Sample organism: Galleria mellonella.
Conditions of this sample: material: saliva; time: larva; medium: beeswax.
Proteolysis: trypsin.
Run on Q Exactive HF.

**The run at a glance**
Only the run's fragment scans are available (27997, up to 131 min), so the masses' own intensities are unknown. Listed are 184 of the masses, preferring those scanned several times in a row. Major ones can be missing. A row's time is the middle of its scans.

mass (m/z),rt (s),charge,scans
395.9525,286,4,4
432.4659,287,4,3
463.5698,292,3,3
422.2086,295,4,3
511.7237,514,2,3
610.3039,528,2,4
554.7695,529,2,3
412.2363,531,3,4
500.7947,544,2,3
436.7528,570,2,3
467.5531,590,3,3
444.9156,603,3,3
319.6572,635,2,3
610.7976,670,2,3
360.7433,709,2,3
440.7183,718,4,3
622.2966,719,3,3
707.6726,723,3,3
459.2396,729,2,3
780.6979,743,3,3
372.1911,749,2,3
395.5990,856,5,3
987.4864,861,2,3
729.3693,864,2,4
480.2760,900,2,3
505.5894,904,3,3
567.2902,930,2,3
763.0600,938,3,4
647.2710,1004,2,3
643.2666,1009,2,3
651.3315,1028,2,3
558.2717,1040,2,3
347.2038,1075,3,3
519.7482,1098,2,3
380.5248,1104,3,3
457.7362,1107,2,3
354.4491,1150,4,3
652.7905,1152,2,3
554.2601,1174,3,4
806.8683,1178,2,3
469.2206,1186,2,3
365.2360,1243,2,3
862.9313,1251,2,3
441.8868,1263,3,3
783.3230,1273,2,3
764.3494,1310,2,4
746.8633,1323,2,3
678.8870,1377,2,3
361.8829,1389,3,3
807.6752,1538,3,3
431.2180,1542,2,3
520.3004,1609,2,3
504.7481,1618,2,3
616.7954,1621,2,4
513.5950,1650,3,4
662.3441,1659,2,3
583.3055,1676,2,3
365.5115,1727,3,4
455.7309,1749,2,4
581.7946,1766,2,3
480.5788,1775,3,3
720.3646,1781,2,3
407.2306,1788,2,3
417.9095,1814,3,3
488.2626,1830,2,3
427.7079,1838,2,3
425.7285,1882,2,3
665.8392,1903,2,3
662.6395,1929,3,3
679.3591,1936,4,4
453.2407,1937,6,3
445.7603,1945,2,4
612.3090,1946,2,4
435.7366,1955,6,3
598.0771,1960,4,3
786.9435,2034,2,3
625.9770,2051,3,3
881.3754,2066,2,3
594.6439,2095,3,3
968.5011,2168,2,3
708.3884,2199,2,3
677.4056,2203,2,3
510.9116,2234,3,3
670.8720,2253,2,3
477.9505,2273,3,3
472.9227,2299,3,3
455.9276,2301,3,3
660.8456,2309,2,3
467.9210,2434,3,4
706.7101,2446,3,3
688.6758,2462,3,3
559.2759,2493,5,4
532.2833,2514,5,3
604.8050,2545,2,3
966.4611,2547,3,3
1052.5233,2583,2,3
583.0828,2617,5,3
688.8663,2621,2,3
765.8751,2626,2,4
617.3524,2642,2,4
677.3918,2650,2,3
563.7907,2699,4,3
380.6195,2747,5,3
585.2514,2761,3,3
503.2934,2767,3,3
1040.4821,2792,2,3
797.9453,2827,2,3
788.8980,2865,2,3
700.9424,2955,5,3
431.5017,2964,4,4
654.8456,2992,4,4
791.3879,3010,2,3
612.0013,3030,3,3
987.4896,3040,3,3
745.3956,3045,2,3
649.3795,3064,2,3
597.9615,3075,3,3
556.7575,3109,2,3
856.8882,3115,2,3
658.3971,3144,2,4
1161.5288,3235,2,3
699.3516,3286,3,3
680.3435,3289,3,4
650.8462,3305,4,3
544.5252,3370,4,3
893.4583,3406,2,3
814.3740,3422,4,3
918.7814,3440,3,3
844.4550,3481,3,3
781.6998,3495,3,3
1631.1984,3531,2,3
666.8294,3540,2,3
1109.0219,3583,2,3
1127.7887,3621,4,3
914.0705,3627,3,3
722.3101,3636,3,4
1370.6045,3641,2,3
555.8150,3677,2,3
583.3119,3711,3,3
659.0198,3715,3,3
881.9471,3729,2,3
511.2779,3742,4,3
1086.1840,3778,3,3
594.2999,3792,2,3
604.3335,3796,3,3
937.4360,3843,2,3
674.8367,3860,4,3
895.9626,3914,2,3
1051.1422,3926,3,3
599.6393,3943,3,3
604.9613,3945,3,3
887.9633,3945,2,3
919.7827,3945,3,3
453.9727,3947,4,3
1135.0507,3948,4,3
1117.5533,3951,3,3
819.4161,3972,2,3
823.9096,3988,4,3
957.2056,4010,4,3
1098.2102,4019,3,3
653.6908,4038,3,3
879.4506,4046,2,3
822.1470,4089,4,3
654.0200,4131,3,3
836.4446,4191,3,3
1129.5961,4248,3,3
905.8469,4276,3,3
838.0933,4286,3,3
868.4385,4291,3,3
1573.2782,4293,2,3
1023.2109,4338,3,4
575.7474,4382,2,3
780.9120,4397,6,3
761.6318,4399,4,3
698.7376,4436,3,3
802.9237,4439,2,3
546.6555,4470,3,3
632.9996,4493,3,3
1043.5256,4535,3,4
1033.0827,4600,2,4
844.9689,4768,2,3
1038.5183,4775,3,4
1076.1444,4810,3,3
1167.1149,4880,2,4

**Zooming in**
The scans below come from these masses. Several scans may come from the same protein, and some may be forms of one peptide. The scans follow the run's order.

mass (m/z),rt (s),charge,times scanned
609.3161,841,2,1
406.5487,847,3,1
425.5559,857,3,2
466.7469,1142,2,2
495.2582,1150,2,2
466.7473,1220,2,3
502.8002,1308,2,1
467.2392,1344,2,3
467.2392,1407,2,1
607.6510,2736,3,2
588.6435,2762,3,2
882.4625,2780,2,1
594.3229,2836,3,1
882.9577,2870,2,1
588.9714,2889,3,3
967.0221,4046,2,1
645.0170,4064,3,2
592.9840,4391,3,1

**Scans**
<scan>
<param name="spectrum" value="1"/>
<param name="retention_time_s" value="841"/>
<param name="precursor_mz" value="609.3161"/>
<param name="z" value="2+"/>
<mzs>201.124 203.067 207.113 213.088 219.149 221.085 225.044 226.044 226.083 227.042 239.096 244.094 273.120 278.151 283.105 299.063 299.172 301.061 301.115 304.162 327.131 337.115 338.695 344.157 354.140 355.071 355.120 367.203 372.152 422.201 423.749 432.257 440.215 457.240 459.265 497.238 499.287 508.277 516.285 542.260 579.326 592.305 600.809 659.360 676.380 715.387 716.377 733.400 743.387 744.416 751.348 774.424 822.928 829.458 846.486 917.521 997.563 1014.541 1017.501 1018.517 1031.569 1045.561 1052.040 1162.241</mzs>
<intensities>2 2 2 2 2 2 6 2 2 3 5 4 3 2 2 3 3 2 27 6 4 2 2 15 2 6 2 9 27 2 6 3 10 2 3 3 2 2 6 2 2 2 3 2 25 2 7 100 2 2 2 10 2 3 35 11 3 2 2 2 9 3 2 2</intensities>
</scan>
Possible peptides: {"GENAIGPFKER": "90%"}
Source protein: Arylphorin-like (LOC113516215, A0ABM3N0F0)
Annotation: EN-H2O internal 226.083; EN internal 244.094; a3 273.120; b3-H2O 283.105; NAI internal 299.172; b3 301.115; y2 304.162; y5++ 338.695; a4 344.157; b4-H2O 354.140; y6++ 367.203; b4 372.152; y7++ 423.749; y3 432.257; y8++ 459.265; y9++ 516.285; b6 542.260; y4 579.326; p-NH3++ 600.809; y5 676.380; y6-H2O 715.387; y6-NH3 716.377; y6 733.400; y7-NH3 829.458; y7 846.486; y8 917.521; y9-NH3 1014.541; y9 1031.569

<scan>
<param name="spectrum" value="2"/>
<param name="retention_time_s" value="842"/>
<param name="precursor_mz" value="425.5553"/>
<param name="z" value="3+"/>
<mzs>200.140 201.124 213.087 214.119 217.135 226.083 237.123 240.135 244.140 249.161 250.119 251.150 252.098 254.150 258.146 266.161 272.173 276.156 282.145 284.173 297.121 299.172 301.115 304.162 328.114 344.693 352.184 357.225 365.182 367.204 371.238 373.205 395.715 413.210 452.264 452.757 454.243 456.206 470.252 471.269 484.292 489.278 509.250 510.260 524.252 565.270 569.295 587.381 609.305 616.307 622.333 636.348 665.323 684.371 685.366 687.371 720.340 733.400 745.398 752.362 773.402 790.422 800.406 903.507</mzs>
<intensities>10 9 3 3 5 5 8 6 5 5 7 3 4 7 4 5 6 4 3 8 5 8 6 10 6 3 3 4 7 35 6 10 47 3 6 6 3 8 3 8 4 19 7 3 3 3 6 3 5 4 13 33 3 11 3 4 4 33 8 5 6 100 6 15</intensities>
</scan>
Against scan 1, this peptide measures about 57.03 Da heavier. The peaks in common include scan 1's b3 and y2. Shifted by that mass, divided by the ion's charge: scan 1's y3 to 489.278, y4 to 636.348, y5 to 733.400, y5++ to 367.204, y6 to 790.422.
Possible peptides: {"GENAIGPFK(cam)ER": "90%"}
Source protein: Arylphorin-like (LOC113516215, A0ABM3N0F0)
Annotation: NAI internal 299.172; b3 301.115; y2 304.162; y5++ 367.204; y6++ 395.715; y3-H2O 471.269; y3 489.278; b6-H2O 524.252; y4 636.348; y5 733.400; y6-NH3 773.402; y6 790.422; y7 903.507

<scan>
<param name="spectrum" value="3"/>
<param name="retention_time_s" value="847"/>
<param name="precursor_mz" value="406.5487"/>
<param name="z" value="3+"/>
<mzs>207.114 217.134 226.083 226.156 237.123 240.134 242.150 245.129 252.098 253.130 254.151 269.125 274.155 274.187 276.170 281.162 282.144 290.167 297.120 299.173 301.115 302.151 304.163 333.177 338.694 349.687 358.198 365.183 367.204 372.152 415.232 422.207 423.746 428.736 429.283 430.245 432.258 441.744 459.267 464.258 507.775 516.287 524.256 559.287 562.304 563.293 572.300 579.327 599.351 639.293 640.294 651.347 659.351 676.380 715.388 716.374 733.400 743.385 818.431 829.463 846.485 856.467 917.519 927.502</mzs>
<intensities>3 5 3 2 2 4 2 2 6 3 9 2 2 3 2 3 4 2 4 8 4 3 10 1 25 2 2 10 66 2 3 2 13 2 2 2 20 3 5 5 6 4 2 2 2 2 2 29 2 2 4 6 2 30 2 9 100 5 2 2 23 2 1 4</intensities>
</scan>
Same neutral mass as scan 1, at another charge and at about the same time. Shared peaks include that scan's y5++, y6, y6++, y7, y7++, y8, y8++ and y9++.
Possible peptides: {"GENAIGPFKER": "99%"}
Source protein: Arylphorin-like (LOC113516215, A0ABM3N0F0)
Annotation: PF-CO internal 217.134; AIG internal 242.150; PF internal 245.129; FK internal 276.170; y4-H2O++ 281.162; y4++ 290.167; NAI internal 299.173; b3 301.115; GPF internal 302.151; y2 304.163; y5++ 338.694; y6-H2O++ 358.198; y6++ 367.204; b4 372.152; y3-NH3 415.232; y7++ 423.746; GPFK internal 430.245; y3 432.258; y8++ 459.267; y9-NH3++ 507.775; y9++ 516.287; y4-NH3 562.304; y10-NH3++ 572.300; y4 579.327; y5-NH3 659.351; y5 676.380; y6-H2O 715.388; y6-NH3 716.374; y6 733.400; y7-NH3 829.463; y7 846.485; y8 917.519

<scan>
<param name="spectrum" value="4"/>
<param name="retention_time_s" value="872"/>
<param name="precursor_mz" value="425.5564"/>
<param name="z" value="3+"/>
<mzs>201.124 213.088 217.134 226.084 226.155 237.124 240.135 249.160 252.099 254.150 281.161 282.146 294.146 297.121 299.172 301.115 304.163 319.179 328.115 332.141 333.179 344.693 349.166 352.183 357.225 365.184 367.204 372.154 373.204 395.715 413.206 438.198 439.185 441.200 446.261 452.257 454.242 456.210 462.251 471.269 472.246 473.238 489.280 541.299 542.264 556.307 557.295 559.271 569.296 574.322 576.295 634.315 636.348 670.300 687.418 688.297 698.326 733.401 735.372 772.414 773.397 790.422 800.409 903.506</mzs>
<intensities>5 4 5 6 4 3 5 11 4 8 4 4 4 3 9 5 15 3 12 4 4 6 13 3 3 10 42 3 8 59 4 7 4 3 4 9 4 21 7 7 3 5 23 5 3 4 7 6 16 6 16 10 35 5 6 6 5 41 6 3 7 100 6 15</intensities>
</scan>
The same precursor as scan 2. The peaks in common include scan 2's y2, y3, y4, y5, y5++, y6, y6++ and y7.
Possible peptides: {"GENAIGPFK(cam)ER": "75%"}
Source protein: Arylphorin-like (LOC113516215, A0ABM3N0F0), if the peptide is right
Annotation: NAI internal 299.172; b3 301.115; y2 304.163; y5++ 367.204; b4 372.154; y6++ 395.715; y7++ 452.257; y3-H2O 471.269; y3 489.280; b6 542.264; y4 636.348; y5 733.401; y6-H2O 772.414; y6-NH3 773.397; y6 790.422; y7 903.506

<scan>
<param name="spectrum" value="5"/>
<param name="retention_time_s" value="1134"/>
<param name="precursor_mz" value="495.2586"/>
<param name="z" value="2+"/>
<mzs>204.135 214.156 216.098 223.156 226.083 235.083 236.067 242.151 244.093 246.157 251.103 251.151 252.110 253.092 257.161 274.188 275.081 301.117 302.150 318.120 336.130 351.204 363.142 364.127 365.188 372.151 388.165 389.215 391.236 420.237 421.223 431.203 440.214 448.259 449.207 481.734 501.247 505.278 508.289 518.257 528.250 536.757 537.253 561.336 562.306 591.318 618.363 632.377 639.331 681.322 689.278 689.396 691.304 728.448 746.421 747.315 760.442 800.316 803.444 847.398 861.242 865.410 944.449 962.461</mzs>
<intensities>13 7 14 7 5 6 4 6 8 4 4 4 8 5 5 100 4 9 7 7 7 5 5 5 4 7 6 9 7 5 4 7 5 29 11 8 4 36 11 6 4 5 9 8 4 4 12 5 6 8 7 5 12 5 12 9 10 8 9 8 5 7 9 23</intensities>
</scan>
Possible peptides: no confident match

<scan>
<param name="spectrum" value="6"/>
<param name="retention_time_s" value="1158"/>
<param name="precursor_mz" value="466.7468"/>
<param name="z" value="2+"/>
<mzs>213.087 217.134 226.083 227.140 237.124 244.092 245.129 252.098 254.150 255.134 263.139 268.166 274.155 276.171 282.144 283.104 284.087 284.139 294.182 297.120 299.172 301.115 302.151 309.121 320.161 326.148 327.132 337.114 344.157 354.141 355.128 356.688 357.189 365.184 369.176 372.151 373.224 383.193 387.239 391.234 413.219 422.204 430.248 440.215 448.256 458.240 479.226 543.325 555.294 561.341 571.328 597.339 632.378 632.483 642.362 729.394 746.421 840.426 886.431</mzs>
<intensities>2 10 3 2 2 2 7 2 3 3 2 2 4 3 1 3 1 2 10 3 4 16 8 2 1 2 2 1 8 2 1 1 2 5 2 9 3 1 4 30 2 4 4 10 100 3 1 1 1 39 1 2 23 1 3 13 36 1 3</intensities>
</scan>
Against scan 1, the neutral mass is about 285.14 Da lighter. The peaks in common include that scan's b3 and b4. Moved by the same mass: that scan's y4 to 294.182 (y2 here), y5 to 391.234 (y3 here), y6 to 448.256 (y4 here), y7 to 561.341 (y5 here), y8 to 632.378 (y6 here).
Possible peptides: {"GENAIGPFK": "99%"}
Source protein: Arylphorin-like (LOC113516215, A0ABM3N0F0)
Annotation: PF-CO internal 217.134; EN-H2O internal 226.083; EN internal 244.092; PF internal 245.129; IGP internal 268.166; y2-H2O 276.171; b3-H2O 283.104; b3-NH3 284.087; y2 294.182; NAI internal 299.172; b3 301.115; GPF internal 302.151; a4 344.157; b4-H2O 354.141; b4-NH3 355.128; b4 372.151; y3-H2O 373.224; y3 391.234; y4-H2O 430.248; y4 448.256; y5 561.341; y6 632.378; y7-NH3 729.394; y7 746.421

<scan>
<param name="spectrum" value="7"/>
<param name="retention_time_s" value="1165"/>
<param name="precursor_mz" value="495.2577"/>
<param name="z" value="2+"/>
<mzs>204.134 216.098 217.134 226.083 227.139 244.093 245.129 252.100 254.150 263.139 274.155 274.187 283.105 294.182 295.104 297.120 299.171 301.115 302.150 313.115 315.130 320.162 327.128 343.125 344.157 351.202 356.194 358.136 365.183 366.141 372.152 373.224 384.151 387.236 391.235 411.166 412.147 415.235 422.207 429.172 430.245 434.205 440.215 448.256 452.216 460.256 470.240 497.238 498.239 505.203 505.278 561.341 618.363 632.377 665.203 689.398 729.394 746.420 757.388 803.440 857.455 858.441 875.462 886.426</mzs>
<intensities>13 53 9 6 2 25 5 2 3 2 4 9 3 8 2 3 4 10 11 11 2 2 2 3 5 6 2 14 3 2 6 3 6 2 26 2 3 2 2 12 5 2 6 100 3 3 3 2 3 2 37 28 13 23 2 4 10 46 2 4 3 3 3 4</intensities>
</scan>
Relative to scan 6, the neutral mass is about 57.02 Da heavier. Recurring here: scan 6's y2, y3, y4, y5, y6 and y7. Moved by the same mass: scan 6's b3 to 358.136, b4 to 429.172.
Possible peptides: {"(cam)-GENAIGPFK": "80%"}
Source protein: Arylphorin-like (LOC113516215, A0ABM3N0F0), if the peptide is right
Annotation: a2 216.098; PF-CO internal 217.134; b2-H2O 226.083; b2 244.093; PF internal 245.129; y2 294.182; ENA-H2O internal 297.120; NAI internal 299.171; GPF internal 302.150; ENA internal 315.130; NAIG internal 356.194; b3 358.136; y3-H2O 373.224; y3 391.235; b4-H2O 411.166; b4-NH3 412.147; IGPF internal 415.235; b4 429.172; y4-H2O 430.245; y4 448.256; y5 561.341; y6 632.377; y7-NH3 729.394; y7 746.420; y8-H2O 857.455; y8-NH3 858.441; y8 875.462

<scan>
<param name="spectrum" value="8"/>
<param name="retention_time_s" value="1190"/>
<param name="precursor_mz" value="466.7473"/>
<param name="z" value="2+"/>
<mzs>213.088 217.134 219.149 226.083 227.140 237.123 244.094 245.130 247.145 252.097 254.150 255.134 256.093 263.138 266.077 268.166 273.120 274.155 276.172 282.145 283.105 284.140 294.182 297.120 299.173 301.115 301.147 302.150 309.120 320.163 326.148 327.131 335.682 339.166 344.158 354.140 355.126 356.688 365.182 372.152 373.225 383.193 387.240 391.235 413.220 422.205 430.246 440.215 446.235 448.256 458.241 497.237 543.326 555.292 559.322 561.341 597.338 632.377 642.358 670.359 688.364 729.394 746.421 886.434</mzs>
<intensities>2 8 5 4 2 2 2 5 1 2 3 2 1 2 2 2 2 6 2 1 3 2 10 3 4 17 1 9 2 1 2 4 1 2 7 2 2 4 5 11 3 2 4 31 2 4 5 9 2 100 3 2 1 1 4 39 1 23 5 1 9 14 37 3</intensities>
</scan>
The same precursor as scan 6. The peaks in common include scan 6's b3, b4, y2, y3, y4, y5, y6 and y7.
Possible peptides: {"GENAIGPFK": "99%"}
Source protein: Arylphorin-like (LOC113516215, A0ABM3N0F0)
Annotation: PF-CO internal 217.134; EN-H2O internal 226.083; EN internal 244.094; PF internal 245.130; IGP internal 268.166; a3 273.120; y2-H2O 276.172; b3-H2O 283.105; y2 294.182; NAI internal 299.173; b3 301.115; GPF internal 302.150; a4 344.158; b4-H2O 354.140; b4-NH3 355.126; b4 372.152; y3-H2O 373.225; y3 391.235; y4-H2O 430.246; y4 448.256; y5 561.341; y6 632.377; y7-NH3 729.394; y7 746.421

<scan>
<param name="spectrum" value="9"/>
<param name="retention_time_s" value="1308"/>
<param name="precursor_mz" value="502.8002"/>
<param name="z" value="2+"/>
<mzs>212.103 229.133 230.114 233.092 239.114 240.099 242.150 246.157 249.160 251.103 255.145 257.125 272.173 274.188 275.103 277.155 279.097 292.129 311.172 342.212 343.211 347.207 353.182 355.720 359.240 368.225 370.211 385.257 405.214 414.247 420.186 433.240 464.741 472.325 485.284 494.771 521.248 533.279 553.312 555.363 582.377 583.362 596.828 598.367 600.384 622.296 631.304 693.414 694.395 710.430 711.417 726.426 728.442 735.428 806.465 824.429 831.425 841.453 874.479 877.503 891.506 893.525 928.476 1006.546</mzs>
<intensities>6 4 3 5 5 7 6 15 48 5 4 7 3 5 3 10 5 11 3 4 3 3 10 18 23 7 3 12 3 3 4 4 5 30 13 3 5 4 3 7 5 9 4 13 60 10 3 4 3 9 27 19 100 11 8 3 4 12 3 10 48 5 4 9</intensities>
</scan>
Possible peptides: {"IYQQILAR": "99%"}
Source protein: Arylphorin-like (LOC113516215, A0ABM3N0F0)
Annotation: y2-NH3 229.133; QI internal 242.150; y2 246.157; a2 249.160; QQ internal 257.125; b2 277.155; YQ internal 292.129; y3-NH3 342.212; y3 359.240; QQI internal 370.211; b3 405.214; YQQ internal 420.186; y4 472.325; y5-NH3 583.362; y5 600.384; y6-NH3 711.417; y6 728.442; y7-NH3 874.479; y7 891.506

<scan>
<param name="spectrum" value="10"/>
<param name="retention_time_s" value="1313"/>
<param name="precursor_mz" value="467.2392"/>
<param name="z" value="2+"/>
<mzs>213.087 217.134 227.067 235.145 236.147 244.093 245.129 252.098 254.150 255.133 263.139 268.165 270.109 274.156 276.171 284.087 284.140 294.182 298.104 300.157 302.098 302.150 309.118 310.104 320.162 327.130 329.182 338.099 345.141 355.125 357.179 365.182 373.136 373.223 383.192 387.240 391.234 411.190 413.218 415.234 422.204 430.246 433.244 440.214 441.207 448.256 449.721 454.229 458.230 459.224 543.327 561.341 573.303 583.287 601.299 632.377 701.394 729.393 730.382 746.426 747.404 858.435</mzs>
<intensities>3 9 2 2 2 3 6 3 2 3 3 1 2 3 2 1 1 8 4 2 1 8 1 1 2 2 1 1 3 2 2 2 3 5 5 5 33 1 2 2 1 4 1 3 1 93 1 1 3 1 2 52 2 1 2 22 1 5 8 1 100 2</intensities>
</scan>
Against scan 8, this peptide measures about 0.98 Da heavier. Shared peaks include scan 8's y2, y3, y4, y5 and y6. Moved by the same mass: that scan's b3 to 302.098, b4 to 373.136, y7 to 747.404.
Possible peptides: {"GEN(deam)AIGPFK": "99%"}
Source protein: Arylphorin-like (LOC113516215, A0ABM3N0F0)
Annotation: PF-CO internal 217.134; PF internal 245.129; IGP internal 268.165; y2-H2O 276.171; b3-H2O 284.087; y2 294.182; N(deam)AI internal 300.157; b3 302.098; GPF internal 302.150; a4 345.141; b4-H2O 355.125; N(deam)AIG internal 357.179; b4 373.136; y3-H2O 373.223; y3 391.234; IGPF internal 415.234; y4-H2O 430.246; y4 448.256; p-H2O++ 458.230; y5 561.341; y6 632.377; y7-NH3 730.382; y7 747.404; y8-H2O 858.435

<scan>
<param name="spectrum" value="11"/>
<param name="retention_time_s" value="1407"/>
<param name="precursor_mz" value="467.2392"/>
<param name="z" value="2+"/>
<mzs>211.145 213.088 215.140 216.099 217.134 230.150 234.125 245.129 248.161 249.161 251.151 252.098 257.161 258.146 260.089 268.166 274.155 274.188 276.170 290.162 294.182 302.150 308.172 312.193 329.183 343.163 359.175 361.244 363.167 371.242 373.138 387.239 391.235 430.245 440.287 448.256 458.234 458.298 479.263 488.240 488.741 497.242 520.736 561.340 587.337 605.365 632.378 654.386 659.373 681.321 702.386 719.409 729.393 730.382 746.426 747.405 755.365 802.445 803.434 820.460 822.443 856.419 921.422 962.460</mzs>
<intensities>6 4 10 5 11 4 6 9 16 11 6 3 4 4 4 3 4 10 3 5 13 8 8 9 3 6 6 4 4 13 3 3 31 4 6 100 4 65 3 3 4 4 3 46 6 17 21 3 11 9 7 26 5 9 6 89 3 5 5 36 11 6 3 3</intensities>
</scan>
The same precursor as scan 10, but 2 min later. The peaks in common include scan 10's b4, y2, y3, y4, y5, y6 and y7.
Possible peptides: {"GEN(deam)AIGPFK": "99%"}
Source protein: Arylphorin-like (LOC113516215, A0ABM3N0F0)
Annotation: PF-CO internal 217.134; PF internal 245.129; IGP internal 268.166; y2-H2O 276.170; y2 294.182; GPF internal 302.150; b4 373.138; y3 391.235; y4-H2O 430.245; y4 448.256; p-H2O++ 458.234; y5 561.340; y6 632.378; y7-NH3 730.382; y7 747.405

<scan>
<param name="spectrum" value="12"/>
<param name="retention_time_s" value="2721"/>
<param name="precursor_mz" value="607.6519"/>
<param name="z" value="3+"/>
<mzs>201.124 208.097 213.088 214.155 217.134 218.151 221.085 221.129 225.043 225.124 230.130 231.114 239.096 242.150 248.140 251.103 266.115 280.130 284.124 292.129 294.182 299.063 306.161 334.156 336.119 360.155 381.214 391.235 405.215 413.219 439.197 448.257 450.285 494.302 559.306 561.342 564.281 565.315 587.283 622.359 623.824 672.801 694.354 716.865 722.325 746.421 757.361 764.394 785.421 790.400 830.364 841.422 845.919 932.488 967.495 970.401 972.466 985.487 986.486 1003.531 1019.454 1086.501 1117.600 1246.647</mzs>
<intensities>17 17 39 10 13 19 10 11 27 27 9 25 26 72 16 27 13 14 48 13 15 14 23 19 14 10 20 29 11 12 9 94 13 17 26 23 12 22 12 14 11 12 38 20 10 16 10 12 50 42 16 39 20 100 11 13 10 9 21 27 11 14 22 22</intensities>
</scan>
Against scan 8, this peptide measures about 888.45 Da heavier. Recurring here: scan 8's y2, y3, y4, y5 and y7.
Possible peptides: {"LQFWEK(cam)GENAIGPFK": "70%"}
Source protein: Arylphorin-like (LOC113516215, A0ABM3N0F0), if the peptide is right
Annotation: a2 214.155; b2-NH3 225.124; b2 242.150; y2 294.182; y3 391.235; y4 448.257; y10++ 559.306; y5 561.342; y11++ 623.824; y12++ 716.865; y7 746.421; y13++ 790.400; y14-NH3++ 845.919; y9 932.488; y10 1117.600; y11 1246.647

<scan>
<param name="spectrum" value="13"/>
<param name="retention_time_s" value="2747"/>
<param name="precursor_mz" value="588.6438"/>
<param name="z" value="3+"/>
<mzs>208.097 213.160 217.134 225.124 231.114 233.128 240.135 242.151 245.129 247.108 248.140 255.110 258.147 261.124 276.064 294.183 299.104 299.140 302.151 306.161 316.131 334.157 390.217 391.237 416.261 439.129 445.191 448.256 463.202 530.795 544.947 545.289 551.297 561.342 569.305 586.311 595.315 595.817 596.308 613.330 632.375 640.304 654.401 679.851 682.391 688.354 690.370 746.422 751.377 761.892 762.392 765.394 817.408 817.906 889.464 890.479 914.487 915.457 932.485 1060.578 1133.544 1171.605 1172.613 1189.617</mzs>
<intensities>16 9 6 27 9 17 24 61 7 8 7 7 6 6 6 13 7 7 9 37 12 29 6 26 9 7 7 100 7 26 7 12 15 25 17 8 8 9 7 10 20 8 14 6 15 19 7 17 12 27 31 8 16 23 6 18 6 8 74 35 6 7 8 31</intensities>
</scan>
Against scan 8, this peptide measures about 831.43 Da heavier. Shared peaks include that scan's y2, y3, y4, y5, y6 and y7.
Possible peptides: {"LQFWEKGENAIGPFK": "99%"}
Source protein: Arylphorin-like (LOC113516215, A0ABM3N0F0)
Annotation: PF-CO internal 217.134; b2-NH3 225.124; EK-H2O internal 240.135; b2 242.151; PF internal 245.129; EK internal 258.147; y2 294.183; GPF internal 302.151; FW-CO internal 306.161; WE internal 316.131; FW internal 334.157; y3 391.237; FWE-H2O internal 445.191; y4 448.256; FWE internal 463.202; y10++ 530.795; y5 561.342; y11-H2O++ 586.311; y11++ 595.315; y11++ isotope 595.817; y6 632.375; y12-NH3++ 679.851; y12++ 688.354; y7 746.422; y13++ 761.892; y13++ isotope 762.392; y14-NH3++ 817.408; y14-NH3++ isotope 817.906; b7 889.464; y9-H2O 914.487; y9-NH3 915.457; y9 932.485; y10 1060.578; y11-H2O 1171.605; y11-NH3 1172.613; y11 1189.617

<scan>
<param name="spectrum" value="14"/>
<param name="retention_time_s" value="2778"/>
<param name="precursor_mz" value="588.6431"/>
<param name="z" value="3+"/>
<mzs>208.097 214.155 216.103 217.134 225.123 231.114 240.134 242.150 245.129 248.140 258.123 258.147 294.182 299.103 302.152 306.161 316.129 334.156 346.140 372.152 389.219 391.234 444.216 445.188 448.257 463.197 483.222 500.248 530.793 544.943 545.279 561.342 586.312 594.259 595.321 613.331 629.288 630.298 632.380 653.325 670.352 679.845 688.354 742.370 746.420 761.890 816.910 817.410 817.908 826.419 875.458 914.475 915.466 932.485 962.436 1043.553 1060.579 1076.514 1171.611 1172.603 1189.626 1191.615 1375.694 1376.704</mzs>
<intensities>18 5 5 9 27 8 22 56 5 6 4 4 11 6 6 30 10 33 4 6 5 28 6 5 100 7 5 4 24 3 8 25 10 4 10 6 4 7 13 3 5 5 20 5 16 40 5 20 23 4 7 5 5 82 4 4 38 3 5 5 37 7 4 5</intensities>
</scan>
Same precursor as scan 13. Shared peaks include that scan's y7, y9, y10, y10++, y11, y11++, y12++ and y13++.
Possible peptides: {"LQFWEKGENAIGPFK": "99%"}
Source protein: Arylphorin-like (LOC113516215, A0ABM3N0F0)
Annotation: a2 214.155; PF-CO internal 217.134; b2-NH3 225.123; EK-H2O internal 240.134; b2 242.150; PF internal 245.129; EK internal 258.147; y2 294.182; GPF internal 302.152; FW-CO internal 306.161; WE internal 316.129; FW internal 334.156; GENA internal 372.152; b3 389.219; y3 391.234; FWE-H2O internal 445.188; y4 448.257; FWE internal 463.197; y10++ 530.793; y5 561.342; y11-H2O++ 586.312; y11++ 595.321; y6 632.380; y12-NH3++ 679.845; y12++ 688.354; y7 746.420; y13++ 761.890; y14-H2O++ 816.910; y14-NH3++ 817.410; y14-NH3++ isotope 817.908; y8 875.458; y9-H2O 914.475; y9-NH3 915.466; y9 932.485; y10-NH3 1043.553; y10 1060.579; y11-H2O 1171.611; y11-NH3 1172.603; y11 1189.626; y12 1375.694; y12 isotope 1376.704

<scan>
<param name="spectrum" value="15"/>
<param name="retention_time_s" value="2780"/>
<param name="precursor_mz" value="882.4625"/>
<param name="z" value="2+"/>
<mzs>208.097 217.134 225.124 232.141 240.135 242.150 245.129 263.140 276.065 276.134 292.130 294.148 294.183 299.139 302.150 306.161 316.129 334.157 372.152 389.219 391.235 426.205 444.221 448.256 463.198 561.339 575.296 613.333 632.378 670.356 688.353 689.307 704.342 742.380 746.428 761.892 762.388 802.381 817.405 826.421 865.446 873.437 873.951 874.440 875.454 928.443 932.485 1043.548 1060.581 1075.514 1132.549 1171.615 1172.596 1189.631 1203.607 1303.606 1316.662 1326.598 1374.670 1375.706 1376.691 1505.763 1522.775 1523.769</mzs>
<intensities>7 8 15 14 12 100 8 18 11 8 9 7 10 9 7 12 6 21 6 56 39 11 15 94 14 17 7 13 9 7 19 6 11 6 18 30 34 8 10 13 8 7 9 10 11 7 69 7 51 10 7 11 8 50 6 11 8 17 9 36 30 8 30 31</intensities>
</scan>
The same neutral mass as scan 13, in a different charge state. The peaks in common include that scan's y5, y6, y7, y9, y10, y11, y12++ and y13++.
Possible peptides: {"LQFWEKGENAIGPFK": "99%"}
Source protein: Arylphorin-like (LOC113516215, A0ABM3N0F0)
Annotation: PF-CO internal 217.134; b2-NH3 225.124; b2 242.150; PF internal 245.129; QF internal 276.134; y2 294.183; GPF internal 302.150; FW-CO internal 306.161; WE internal 316.129; FW internal 334.157; GENA internal 372.152; b3 389.219; y3 391.235; y4 448.256; FWE internal 463.198; y5 561.339; b4 575.296; y6 632.378; y12++ 688.353; b5 704.342; y7 746.428; y13++ 761.892; y13++ isotope 762.388; y14-NH3++ 817.405; p-NH3++ 873.951; y8 875.454; y9 932.485; y10-NH3 1043.548; y10 1060.581; b9 1132.549; y11-H2O 1171.615; y11-NH3 1172.596; y11 1189.631; b11 1316.662; y12 1375.706; y13-NH3 1505.763; y13 1522.775; y13 isotope 1523.769

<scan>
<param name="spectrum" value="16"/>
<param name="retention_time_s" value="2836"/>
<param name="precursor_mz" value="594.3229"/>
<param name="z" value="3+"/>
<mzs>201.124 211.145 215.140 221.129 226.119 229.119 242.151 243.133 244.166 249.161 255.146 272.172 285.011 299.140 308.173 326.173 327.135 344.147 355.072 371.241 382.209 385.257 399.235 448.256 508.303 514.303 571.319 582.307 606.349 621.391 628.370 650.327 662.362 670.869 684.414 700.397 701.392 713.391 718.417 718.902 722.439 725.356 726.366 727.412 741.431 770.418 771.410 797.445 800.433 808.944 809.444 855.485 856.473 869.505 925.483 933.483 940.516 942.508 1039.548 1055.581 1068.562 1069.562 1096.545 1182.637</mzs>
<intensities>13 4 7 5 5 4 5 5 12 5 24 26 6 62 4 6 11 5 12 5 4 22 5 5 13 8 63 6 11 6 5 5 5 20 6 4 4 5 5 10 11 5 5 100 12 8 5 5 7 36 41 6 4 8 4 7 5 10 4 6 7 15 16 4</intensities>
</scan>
Possible peptides: {"YYLERLSNGLGEIPR picked at isotope +1": "99%"}
Source protein: Arylphorin-like (LOC113516215, A0ABM3N0F0)
Annotation: LS internal 201.124; IP internal 211.145; LE-CO internal 215.140; LE internal 243.133; y2-NH3 255.146; y2 272.172; a2 299.140; b2 327.135; y3 385.257; LER internal 399.235; y4 514.303; y5 571.319; y11++ 606.349; y12-NH3++ 662.362; y12++ 670.869; y6 684.414; y13-H2O++ 718.417; y13-NH3++ 718.902; b5 725.356; b5 isotope 726.366; y13++ 727.412; y7 741.431; y14-NH3++ 800.433; y14++ 808.944; y14++ isotope 809.444; b7 925.483; y9 942.508; y10 1055.581; b9 1096.545

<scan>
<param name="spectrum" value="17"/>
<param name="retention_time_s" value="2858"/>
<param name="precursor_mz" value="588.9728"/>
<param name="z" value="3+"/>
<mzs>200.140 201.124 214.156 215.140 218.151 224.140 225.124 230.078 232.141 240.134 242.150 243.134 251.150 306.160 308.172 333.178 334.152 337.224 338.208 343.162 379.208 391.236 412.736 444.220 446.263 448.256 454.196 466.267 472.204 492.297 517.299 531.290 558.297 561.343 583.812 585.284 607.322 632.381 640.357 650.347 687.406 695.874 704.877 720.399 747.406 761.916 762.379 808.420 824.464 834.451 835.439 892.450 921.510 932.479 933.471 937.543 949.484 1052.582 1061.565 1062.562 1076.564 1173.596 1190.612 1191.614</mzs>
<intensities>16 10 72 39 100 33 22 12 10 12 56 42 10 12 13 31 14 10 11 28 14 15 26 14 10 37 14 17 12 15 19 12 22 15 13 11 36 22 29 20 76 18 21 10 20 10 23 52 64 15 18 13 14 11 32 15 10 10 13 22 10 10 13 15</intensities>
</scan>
Compared with scan 15, this peptide measures about 0.99 Da heavier. Shared peaks include scan 15's b2, y3, y4, y5 and y6. Moved by the same mass, divided by the ion's charge: scan 15's y7 to 747.406, y9 to 933.471, y10 to 1061.565, y11 to 1190.612, y13++ to 762.379.
Possible peptides: {"LQFWEKGEN(deam)AIGPFK": "99%"}
Source protein: Arylphorin-like (LOC113516215, A0ABM3N0F0)
Annotation: a2 214.156; b2-H2O 224.140; b2-NH3 225.124; b2 242.150; y3 391.236; y4 448.256; y10++ 531.290; y5 561.343; y6 632.381; y7 747.406; y13++ 762.379; y9 933.471; y10 1061.565; y11-NH3 1173.596; y11 1190.612; y11 isotope 1191.614

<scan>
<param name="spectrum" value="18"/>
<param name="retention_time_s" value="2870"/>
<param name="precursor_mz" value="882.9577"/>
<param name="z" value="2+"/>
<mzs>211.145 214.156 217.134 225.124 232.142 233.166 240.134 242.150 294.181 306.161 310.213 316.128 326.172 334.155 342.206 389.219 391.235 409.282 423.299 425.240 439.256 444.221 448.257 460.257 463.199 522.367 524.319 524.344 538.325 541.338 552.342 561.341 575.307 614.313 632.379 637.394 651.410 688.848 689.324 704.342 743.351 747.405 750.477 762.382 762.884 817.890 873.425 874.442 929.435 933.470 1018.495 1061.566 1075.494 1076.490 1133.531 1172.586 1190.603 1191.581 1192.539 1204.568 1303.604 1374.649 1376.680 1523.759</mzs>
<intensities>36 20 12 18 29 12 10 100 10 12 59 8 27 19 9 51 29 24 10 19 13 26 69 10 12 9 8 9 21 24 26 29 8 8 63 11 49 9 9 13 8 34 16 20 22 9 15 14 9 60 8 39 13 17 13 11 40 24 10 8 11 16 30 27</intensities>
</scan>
Same neutral mass as scan 17, in a different charge state and at about the same time. The peaks in common include that scan's y4, y5, y6, y7, y9, y10, y11 and y13++.
Possible peptides: {"LQFWEKGEN(deam)AIGPFK": "99%"}
Source protein: Arylphorin-like (LOC113516215, A0ABM3N0F0)
Annotation: a2 214.156; b2-NH3 225.124; b2 242.150; y2 294.181; FW-CO internal 306.161; WE internal 316.128; FW internal 334.155; b3 389.219; y3 391.235; y4 448.257; FWE internal 463.199; y5 561.341; y6 632.379; y12++ 688.848; b5 704.342; y7 747.405; y13++ 762.382; y13++ isotope 762.884; p-NH3++ 874.442; y9 933.470; b8 1018.495; y10 1061.566; b9 1133.531; y11 1190.603; b10 1204.568; y12 1376.680; y13 1523.759

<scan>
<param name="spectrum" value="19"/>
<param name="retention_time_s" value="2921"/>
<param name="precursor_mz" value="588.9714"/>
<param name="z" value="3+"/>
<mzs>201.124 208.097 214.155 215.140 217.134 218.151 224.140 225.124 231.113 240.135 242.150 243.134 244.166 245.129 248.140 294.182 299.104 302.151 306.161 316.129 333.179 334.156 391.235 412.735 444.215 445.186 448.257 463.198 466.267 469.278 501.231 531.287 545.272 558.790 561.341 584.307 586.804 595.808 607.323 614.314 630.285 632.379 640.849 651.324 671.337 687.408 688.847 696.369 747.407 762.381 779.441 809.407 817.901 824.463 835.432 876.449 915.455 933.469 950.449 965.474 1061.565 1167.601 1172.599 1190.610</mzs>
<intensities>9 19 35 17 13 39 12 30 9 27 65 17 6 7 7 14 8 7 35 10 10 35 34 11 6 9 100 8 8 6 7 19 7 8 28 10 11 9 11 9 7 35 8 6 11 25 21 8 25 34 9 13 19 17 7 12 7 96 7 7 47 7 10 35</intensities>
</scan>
The same precursor as scan 17. Recurring here: scan 17's y5, y6, y7, y9, y10, y10++, y11 and y13++.
Possible peptides: {"LQFWEKGEN(deam)AIGPFK": "99%"}
Source protein: Arylphorin-like (LOC113516215, A0ABM3N0F0)
Annotation: a2 214.155; PF-CO internal 217.134; b2-H2O 224.140; b2-NH3 225.124; b2 242.150; PF internal 245.129; y2 294.182; GPF internal 302.151; FW-CO internal 306.161; WE internal 316.129; FW internal 334.156; y3 391.235; FWE-H2O internal 445.186; y4 448.257; FWE internal 463.198; y10++ 531.287; y5 561.341; y11-H2O++ 586.804; y11++ 595.808; y6 632.379; y12++ 688.847; y7 747.407; y13++ 762.381; y14-NH3++ 817.901; y8 876.449; y9-H2O 915.455; y9 933.469; y10 1061.565; y11-H2O 1172.599; y11 1190.610

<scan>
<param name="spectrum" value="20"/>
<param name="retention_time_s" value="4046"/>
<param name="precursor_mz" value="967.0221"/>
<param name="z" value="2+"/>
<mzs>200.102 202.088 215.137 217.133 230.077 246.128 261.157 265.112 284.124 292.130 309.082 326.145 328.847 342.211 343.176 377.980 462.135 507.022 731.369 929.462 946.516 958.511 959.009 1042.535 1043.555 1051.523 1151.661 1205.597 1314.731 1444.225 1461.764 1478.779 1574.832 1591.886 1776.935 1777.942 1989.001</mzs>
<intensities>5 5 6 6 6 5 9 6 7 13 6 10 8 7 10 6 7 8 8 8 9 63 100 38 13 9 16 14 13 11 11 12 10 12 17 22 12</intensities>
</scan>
Possible peptides: {"RGEIYYFIYQQILAR": "99%"}
Source protein: Arylphorin-like (LOC113516215, A0ABM3N0F0)
Annotation: YQ internal 292.130; b3-NH3 326.145; y3-NH3 342.211; b3 343.176; b11++ 731.369; b7 929.462; p-NH3++ 958.511; p-NH3++ isotope 959.009; b8 1042.535; y9 1151.661; b9 1205.597; y10 1314.731; b12 1574.832; y14 1776.935; y14 isotope 1777.942

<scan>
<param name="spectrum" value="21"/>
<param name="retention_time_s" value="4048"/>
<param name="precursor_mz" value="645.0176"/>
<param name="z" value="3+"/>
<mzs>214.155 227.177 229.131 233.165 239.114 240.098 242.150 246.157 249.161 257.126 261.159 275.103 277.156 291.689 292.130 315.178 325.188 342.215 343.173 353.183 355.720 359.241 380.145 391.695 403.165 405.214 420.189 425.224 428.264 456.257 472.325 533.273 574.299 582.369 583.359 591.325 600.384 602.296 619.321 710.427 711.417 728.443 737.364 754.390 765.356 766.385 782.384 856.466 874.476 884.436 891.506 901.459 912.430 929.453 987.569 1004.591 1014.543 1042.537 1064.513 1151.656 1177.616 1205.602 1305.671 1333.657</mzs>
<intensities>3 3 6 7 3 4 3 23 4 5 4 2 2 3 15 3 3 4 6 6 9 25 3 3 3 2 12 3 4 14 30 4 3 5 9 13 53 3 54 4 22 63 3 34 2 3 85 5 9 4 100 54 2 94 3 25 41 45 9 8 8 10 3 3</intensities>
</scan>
The same neutral mass as scan 20, in a different charge state and at about the same time. The peaks in common include scan 20's b3, b7, b8, b9 and y9.
Possible peptides: {"RGEIYYFIYQQILAR": "99%"}
Source protein: Arylphorin-like (LOC113516215, A0ABM3N0F0)
Annotation: QI-CO internal 214.155; IL internal 227.177; y2-NH3 229.131; FI-CO internal 233.165; QI internal 242.150; y2 246.157; IY-CO internal 249.161; QQ internal 257.126; FI internal 261.159; IY internal 277.156; YQ internal 292.130; a3 315.178; y3-NH3 342.215; b3 343.173; y3 359.241; b6++ 391.695; IYQ internal 405.214; YQQ internal 420.189; a4 428.264; b4 456.257; y4 472.325; IYQQ internal 533.273; y5-NH3 583.359; a5 591.325; y5 600.384; b5-NH3 602.296; b5 619.321; y6-NH3 711.417; y6 728.443; a6 754.390; b6-NH3 765.356; b6 782.384; y7-NH3 874.476; y7 891.506; a7 901.459; b7-NH3 912.430; b7 929.453; y8-NH3 987.569; y8 1004.591; a8 1014.543; b8 1042.537; y9 1151.656; b9 1205.602; a10 1305.671; b10 1333.657

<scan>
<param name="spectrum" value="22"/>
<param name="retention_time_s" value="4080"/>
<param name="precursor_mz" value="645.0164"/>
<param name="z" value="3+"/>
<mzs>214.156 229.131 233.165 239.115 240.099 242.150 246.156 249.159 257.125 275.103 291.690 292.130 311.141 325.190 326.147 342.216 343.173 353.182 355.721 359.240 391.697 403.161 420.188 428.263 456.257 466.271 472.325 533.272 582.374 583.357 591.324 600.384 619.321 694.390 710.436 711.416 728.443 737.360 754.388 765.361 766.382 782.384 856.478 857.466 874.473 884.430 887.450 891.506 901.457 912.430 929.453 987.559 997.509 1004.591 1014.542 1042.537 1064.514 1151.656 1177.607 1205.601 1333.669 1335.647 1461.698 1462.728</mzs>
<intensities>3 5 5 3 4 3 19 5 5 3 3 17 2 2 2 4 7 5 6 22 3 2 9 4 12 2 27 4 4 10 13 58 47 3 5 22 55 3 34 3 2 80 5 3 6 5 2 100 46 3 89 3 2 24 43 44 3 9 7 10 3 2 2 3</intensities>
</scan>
The same neutral mass as scan 20, at another charge. Recurring here: scan 20's b3, b7, b8, b9 and y9.
Possible peptides: {"RGEIYYFIYQQILAR": "99%"}
Source protein: Arylphorin-like (LOC113516215, A0ABM3N0F0)
Annotation: QI-CO internal 214.156; y2-NH3 229.131; QI internal 242.150; y2 246.156; QQ internal 257.125; YQ internal 292.130; YF internal 311.141; b3-NH3 326.147; y3-NH3 342.216; b3 343.173; y3 359.240; b6++ 391.697; YQQ internal 420.188; a4 428.263; b4 456.257; y4 472.325; IYQQ internal 533.272; y5-NH3 583.357; a5 591.324; y5 600.384; b5 619.321; y6-NH3 711.416; y6 728.443; a6 754.388; b6-NH3 765.361; b6 782.384; y7-NH3 874.473; y7 891.506; a7 901.457; b7-NH3 912.430; b7 929.453; y8-NH3 987.559; y8 1004.591; a8 1014.542; b8 1042.537; y9 1151.656; a9 1177.607; b9 1205.601; b10 1333.669

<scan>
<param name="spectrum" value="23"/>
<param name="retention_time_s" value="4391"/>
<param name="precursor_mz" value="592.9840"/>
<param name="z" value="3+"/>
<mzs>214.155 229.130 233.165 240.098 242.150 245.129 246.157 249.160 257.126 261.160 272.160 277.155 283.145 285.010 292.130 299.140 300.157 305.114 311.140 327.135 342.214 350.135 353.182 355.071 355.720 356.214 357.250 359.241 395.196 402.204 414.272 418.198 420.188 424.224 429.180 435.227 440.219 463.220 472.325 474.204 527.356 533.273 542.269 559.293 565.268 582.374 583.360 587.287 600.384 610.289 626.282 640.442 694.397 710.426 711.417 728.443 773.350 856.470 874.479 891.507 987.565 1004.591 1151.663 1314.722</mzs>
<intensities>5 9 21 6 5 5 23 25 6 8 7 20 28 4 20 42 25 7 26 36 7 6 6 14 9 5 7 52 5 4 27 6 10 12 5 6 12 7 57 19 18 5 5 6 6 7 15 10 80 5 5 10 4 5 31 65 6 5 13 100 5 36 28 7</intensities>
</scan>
Against scan 22, the neutral mass is about 156.10 Da lighter. Shared peaks include that scan's y2, y3, y4, y5, y6, y7, y8 and y9. Shifted by that mass: that scan's b4 to 300.157 (b3 here), b5 to 463.220 (b4 here), b6 to 626.282 (b5 here), b7 to 773.350 (b6 here).
Possible peptides: {"GEIYYFIYQQILAR": "99%"}
Source protein: Arylphorin-like (LOC113516215, A0ABM3N0F0)
Annotation: QI-CO internal 214.155; y2-NH3 229.130; FI-CO internal 233.165; QI internal 242.150; y2 246.157; IY-CO internal 249.160; QQ internal 257.126; FI internal 261.160; a3 272.160; IY internal 277.155; YF-CO internal 283.145; YQ internal 292.130; YY-CO internal 299.140; b3 300.157; YF internal 311.140; YY internal 327.135; y3-NH3 342.214; y6-NH3++ 356.214; y3 359.241; YQQ internal 420.188; YFI internal 424.224; a4 435.227; IYY internal 440.219; b4 463.220; y4 472.325; YYF internal 474.204; IYQQ internal 533.273; y5-NH3 583.360; IYYF internal 587.287; y5 600.384; b5 626.282; y6-NH3 711.417; y6 728.443; b6 773.350; y7-NH3 874.479; y7 891.507; y8-NH3 987.565; y8 1004.591; y9 1151.663; y10 1314.722

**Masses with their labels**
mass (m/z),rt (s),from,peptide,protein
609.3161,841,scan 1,GENAIGPFKER,Arylphorin-like (A0ABM3N0F0)
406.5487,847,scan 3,GENAIGPFKER,Arylphorin-like (A0ABM3N0F0)
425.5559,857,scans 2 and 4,GENAIGPFK(cam)ER,Arylphorin-like (A0ABM3N0F0)
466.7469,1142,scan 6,GENAIGPFK,Arylphorin-like (A0ABM3N0F0)
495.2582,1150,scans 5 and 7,(cam)-GENAIGPFK (uncertain),"Arylphorin-like (A0ABM3N0F0), if the peptide is right"
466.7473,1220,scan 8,GENAIGPFK,Arylphorin-like (A0ABM3N0F0)
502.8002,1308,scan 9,IYQQILAR,Arylphorin-like (A0ABM3N0F0)
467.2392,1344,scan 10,GEN(deam)AIGPFK,Arylphorin-like (A0ABM3N0F0)
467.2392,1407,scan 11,GEN(deam)AIGPFK,Arylphorin-like (A0ABM3N0F0)
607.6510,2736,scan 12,LQFWEK(cam)GENAIGPFK (uncertain),"Arylphorin-like (A0ABM3N0F0), if the peptide is right"
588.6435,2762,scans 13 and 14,LQFWEKGENAIGPFK,Arylphorin-like (A0ABM3N0F0)
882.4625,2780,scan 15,LQFWEKGENAIGPFK,Arylphorin-like (A0ABM3N0F0)
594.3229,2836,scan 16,YYLERLSNGLGEIPR picked at isotope +1,Arylphorin-like (A0ABM3N0F0)
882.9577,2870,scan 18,LQFWEKGEN(deam)AIGPFK,Arylphorin-like (A0ABM3N0F0)
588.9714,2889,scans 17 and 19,LQFWEKGEN(deam)AIGPFK,Arylphorin-like (A0ABM3N0F0)
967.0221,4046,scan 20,RGEIYYFIYQQILAR,Arylphorin-like (A0ABM3N0F0)
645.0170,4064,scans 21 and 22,RGEIYYFIYQQILAR,Arylphorin-like (A0ABM3N0F0)
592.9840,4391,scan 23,GEIYYFIYQQILAR,Arylphorin-like (A0ABM3N0F0)

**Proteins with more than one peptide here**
- Scans 1, 2, 3, 6, 8, 9, 10, 11, 13, 14, 15, 16, 17, 18, 19, 20, 21, 22 and 23: 7 peptides of Arylphorin-like (LOC113516215, A0ABM3N0F0). These scans cover residues 245-291 of its 700 residues. Scans 4, 7 and 12 may belong here too.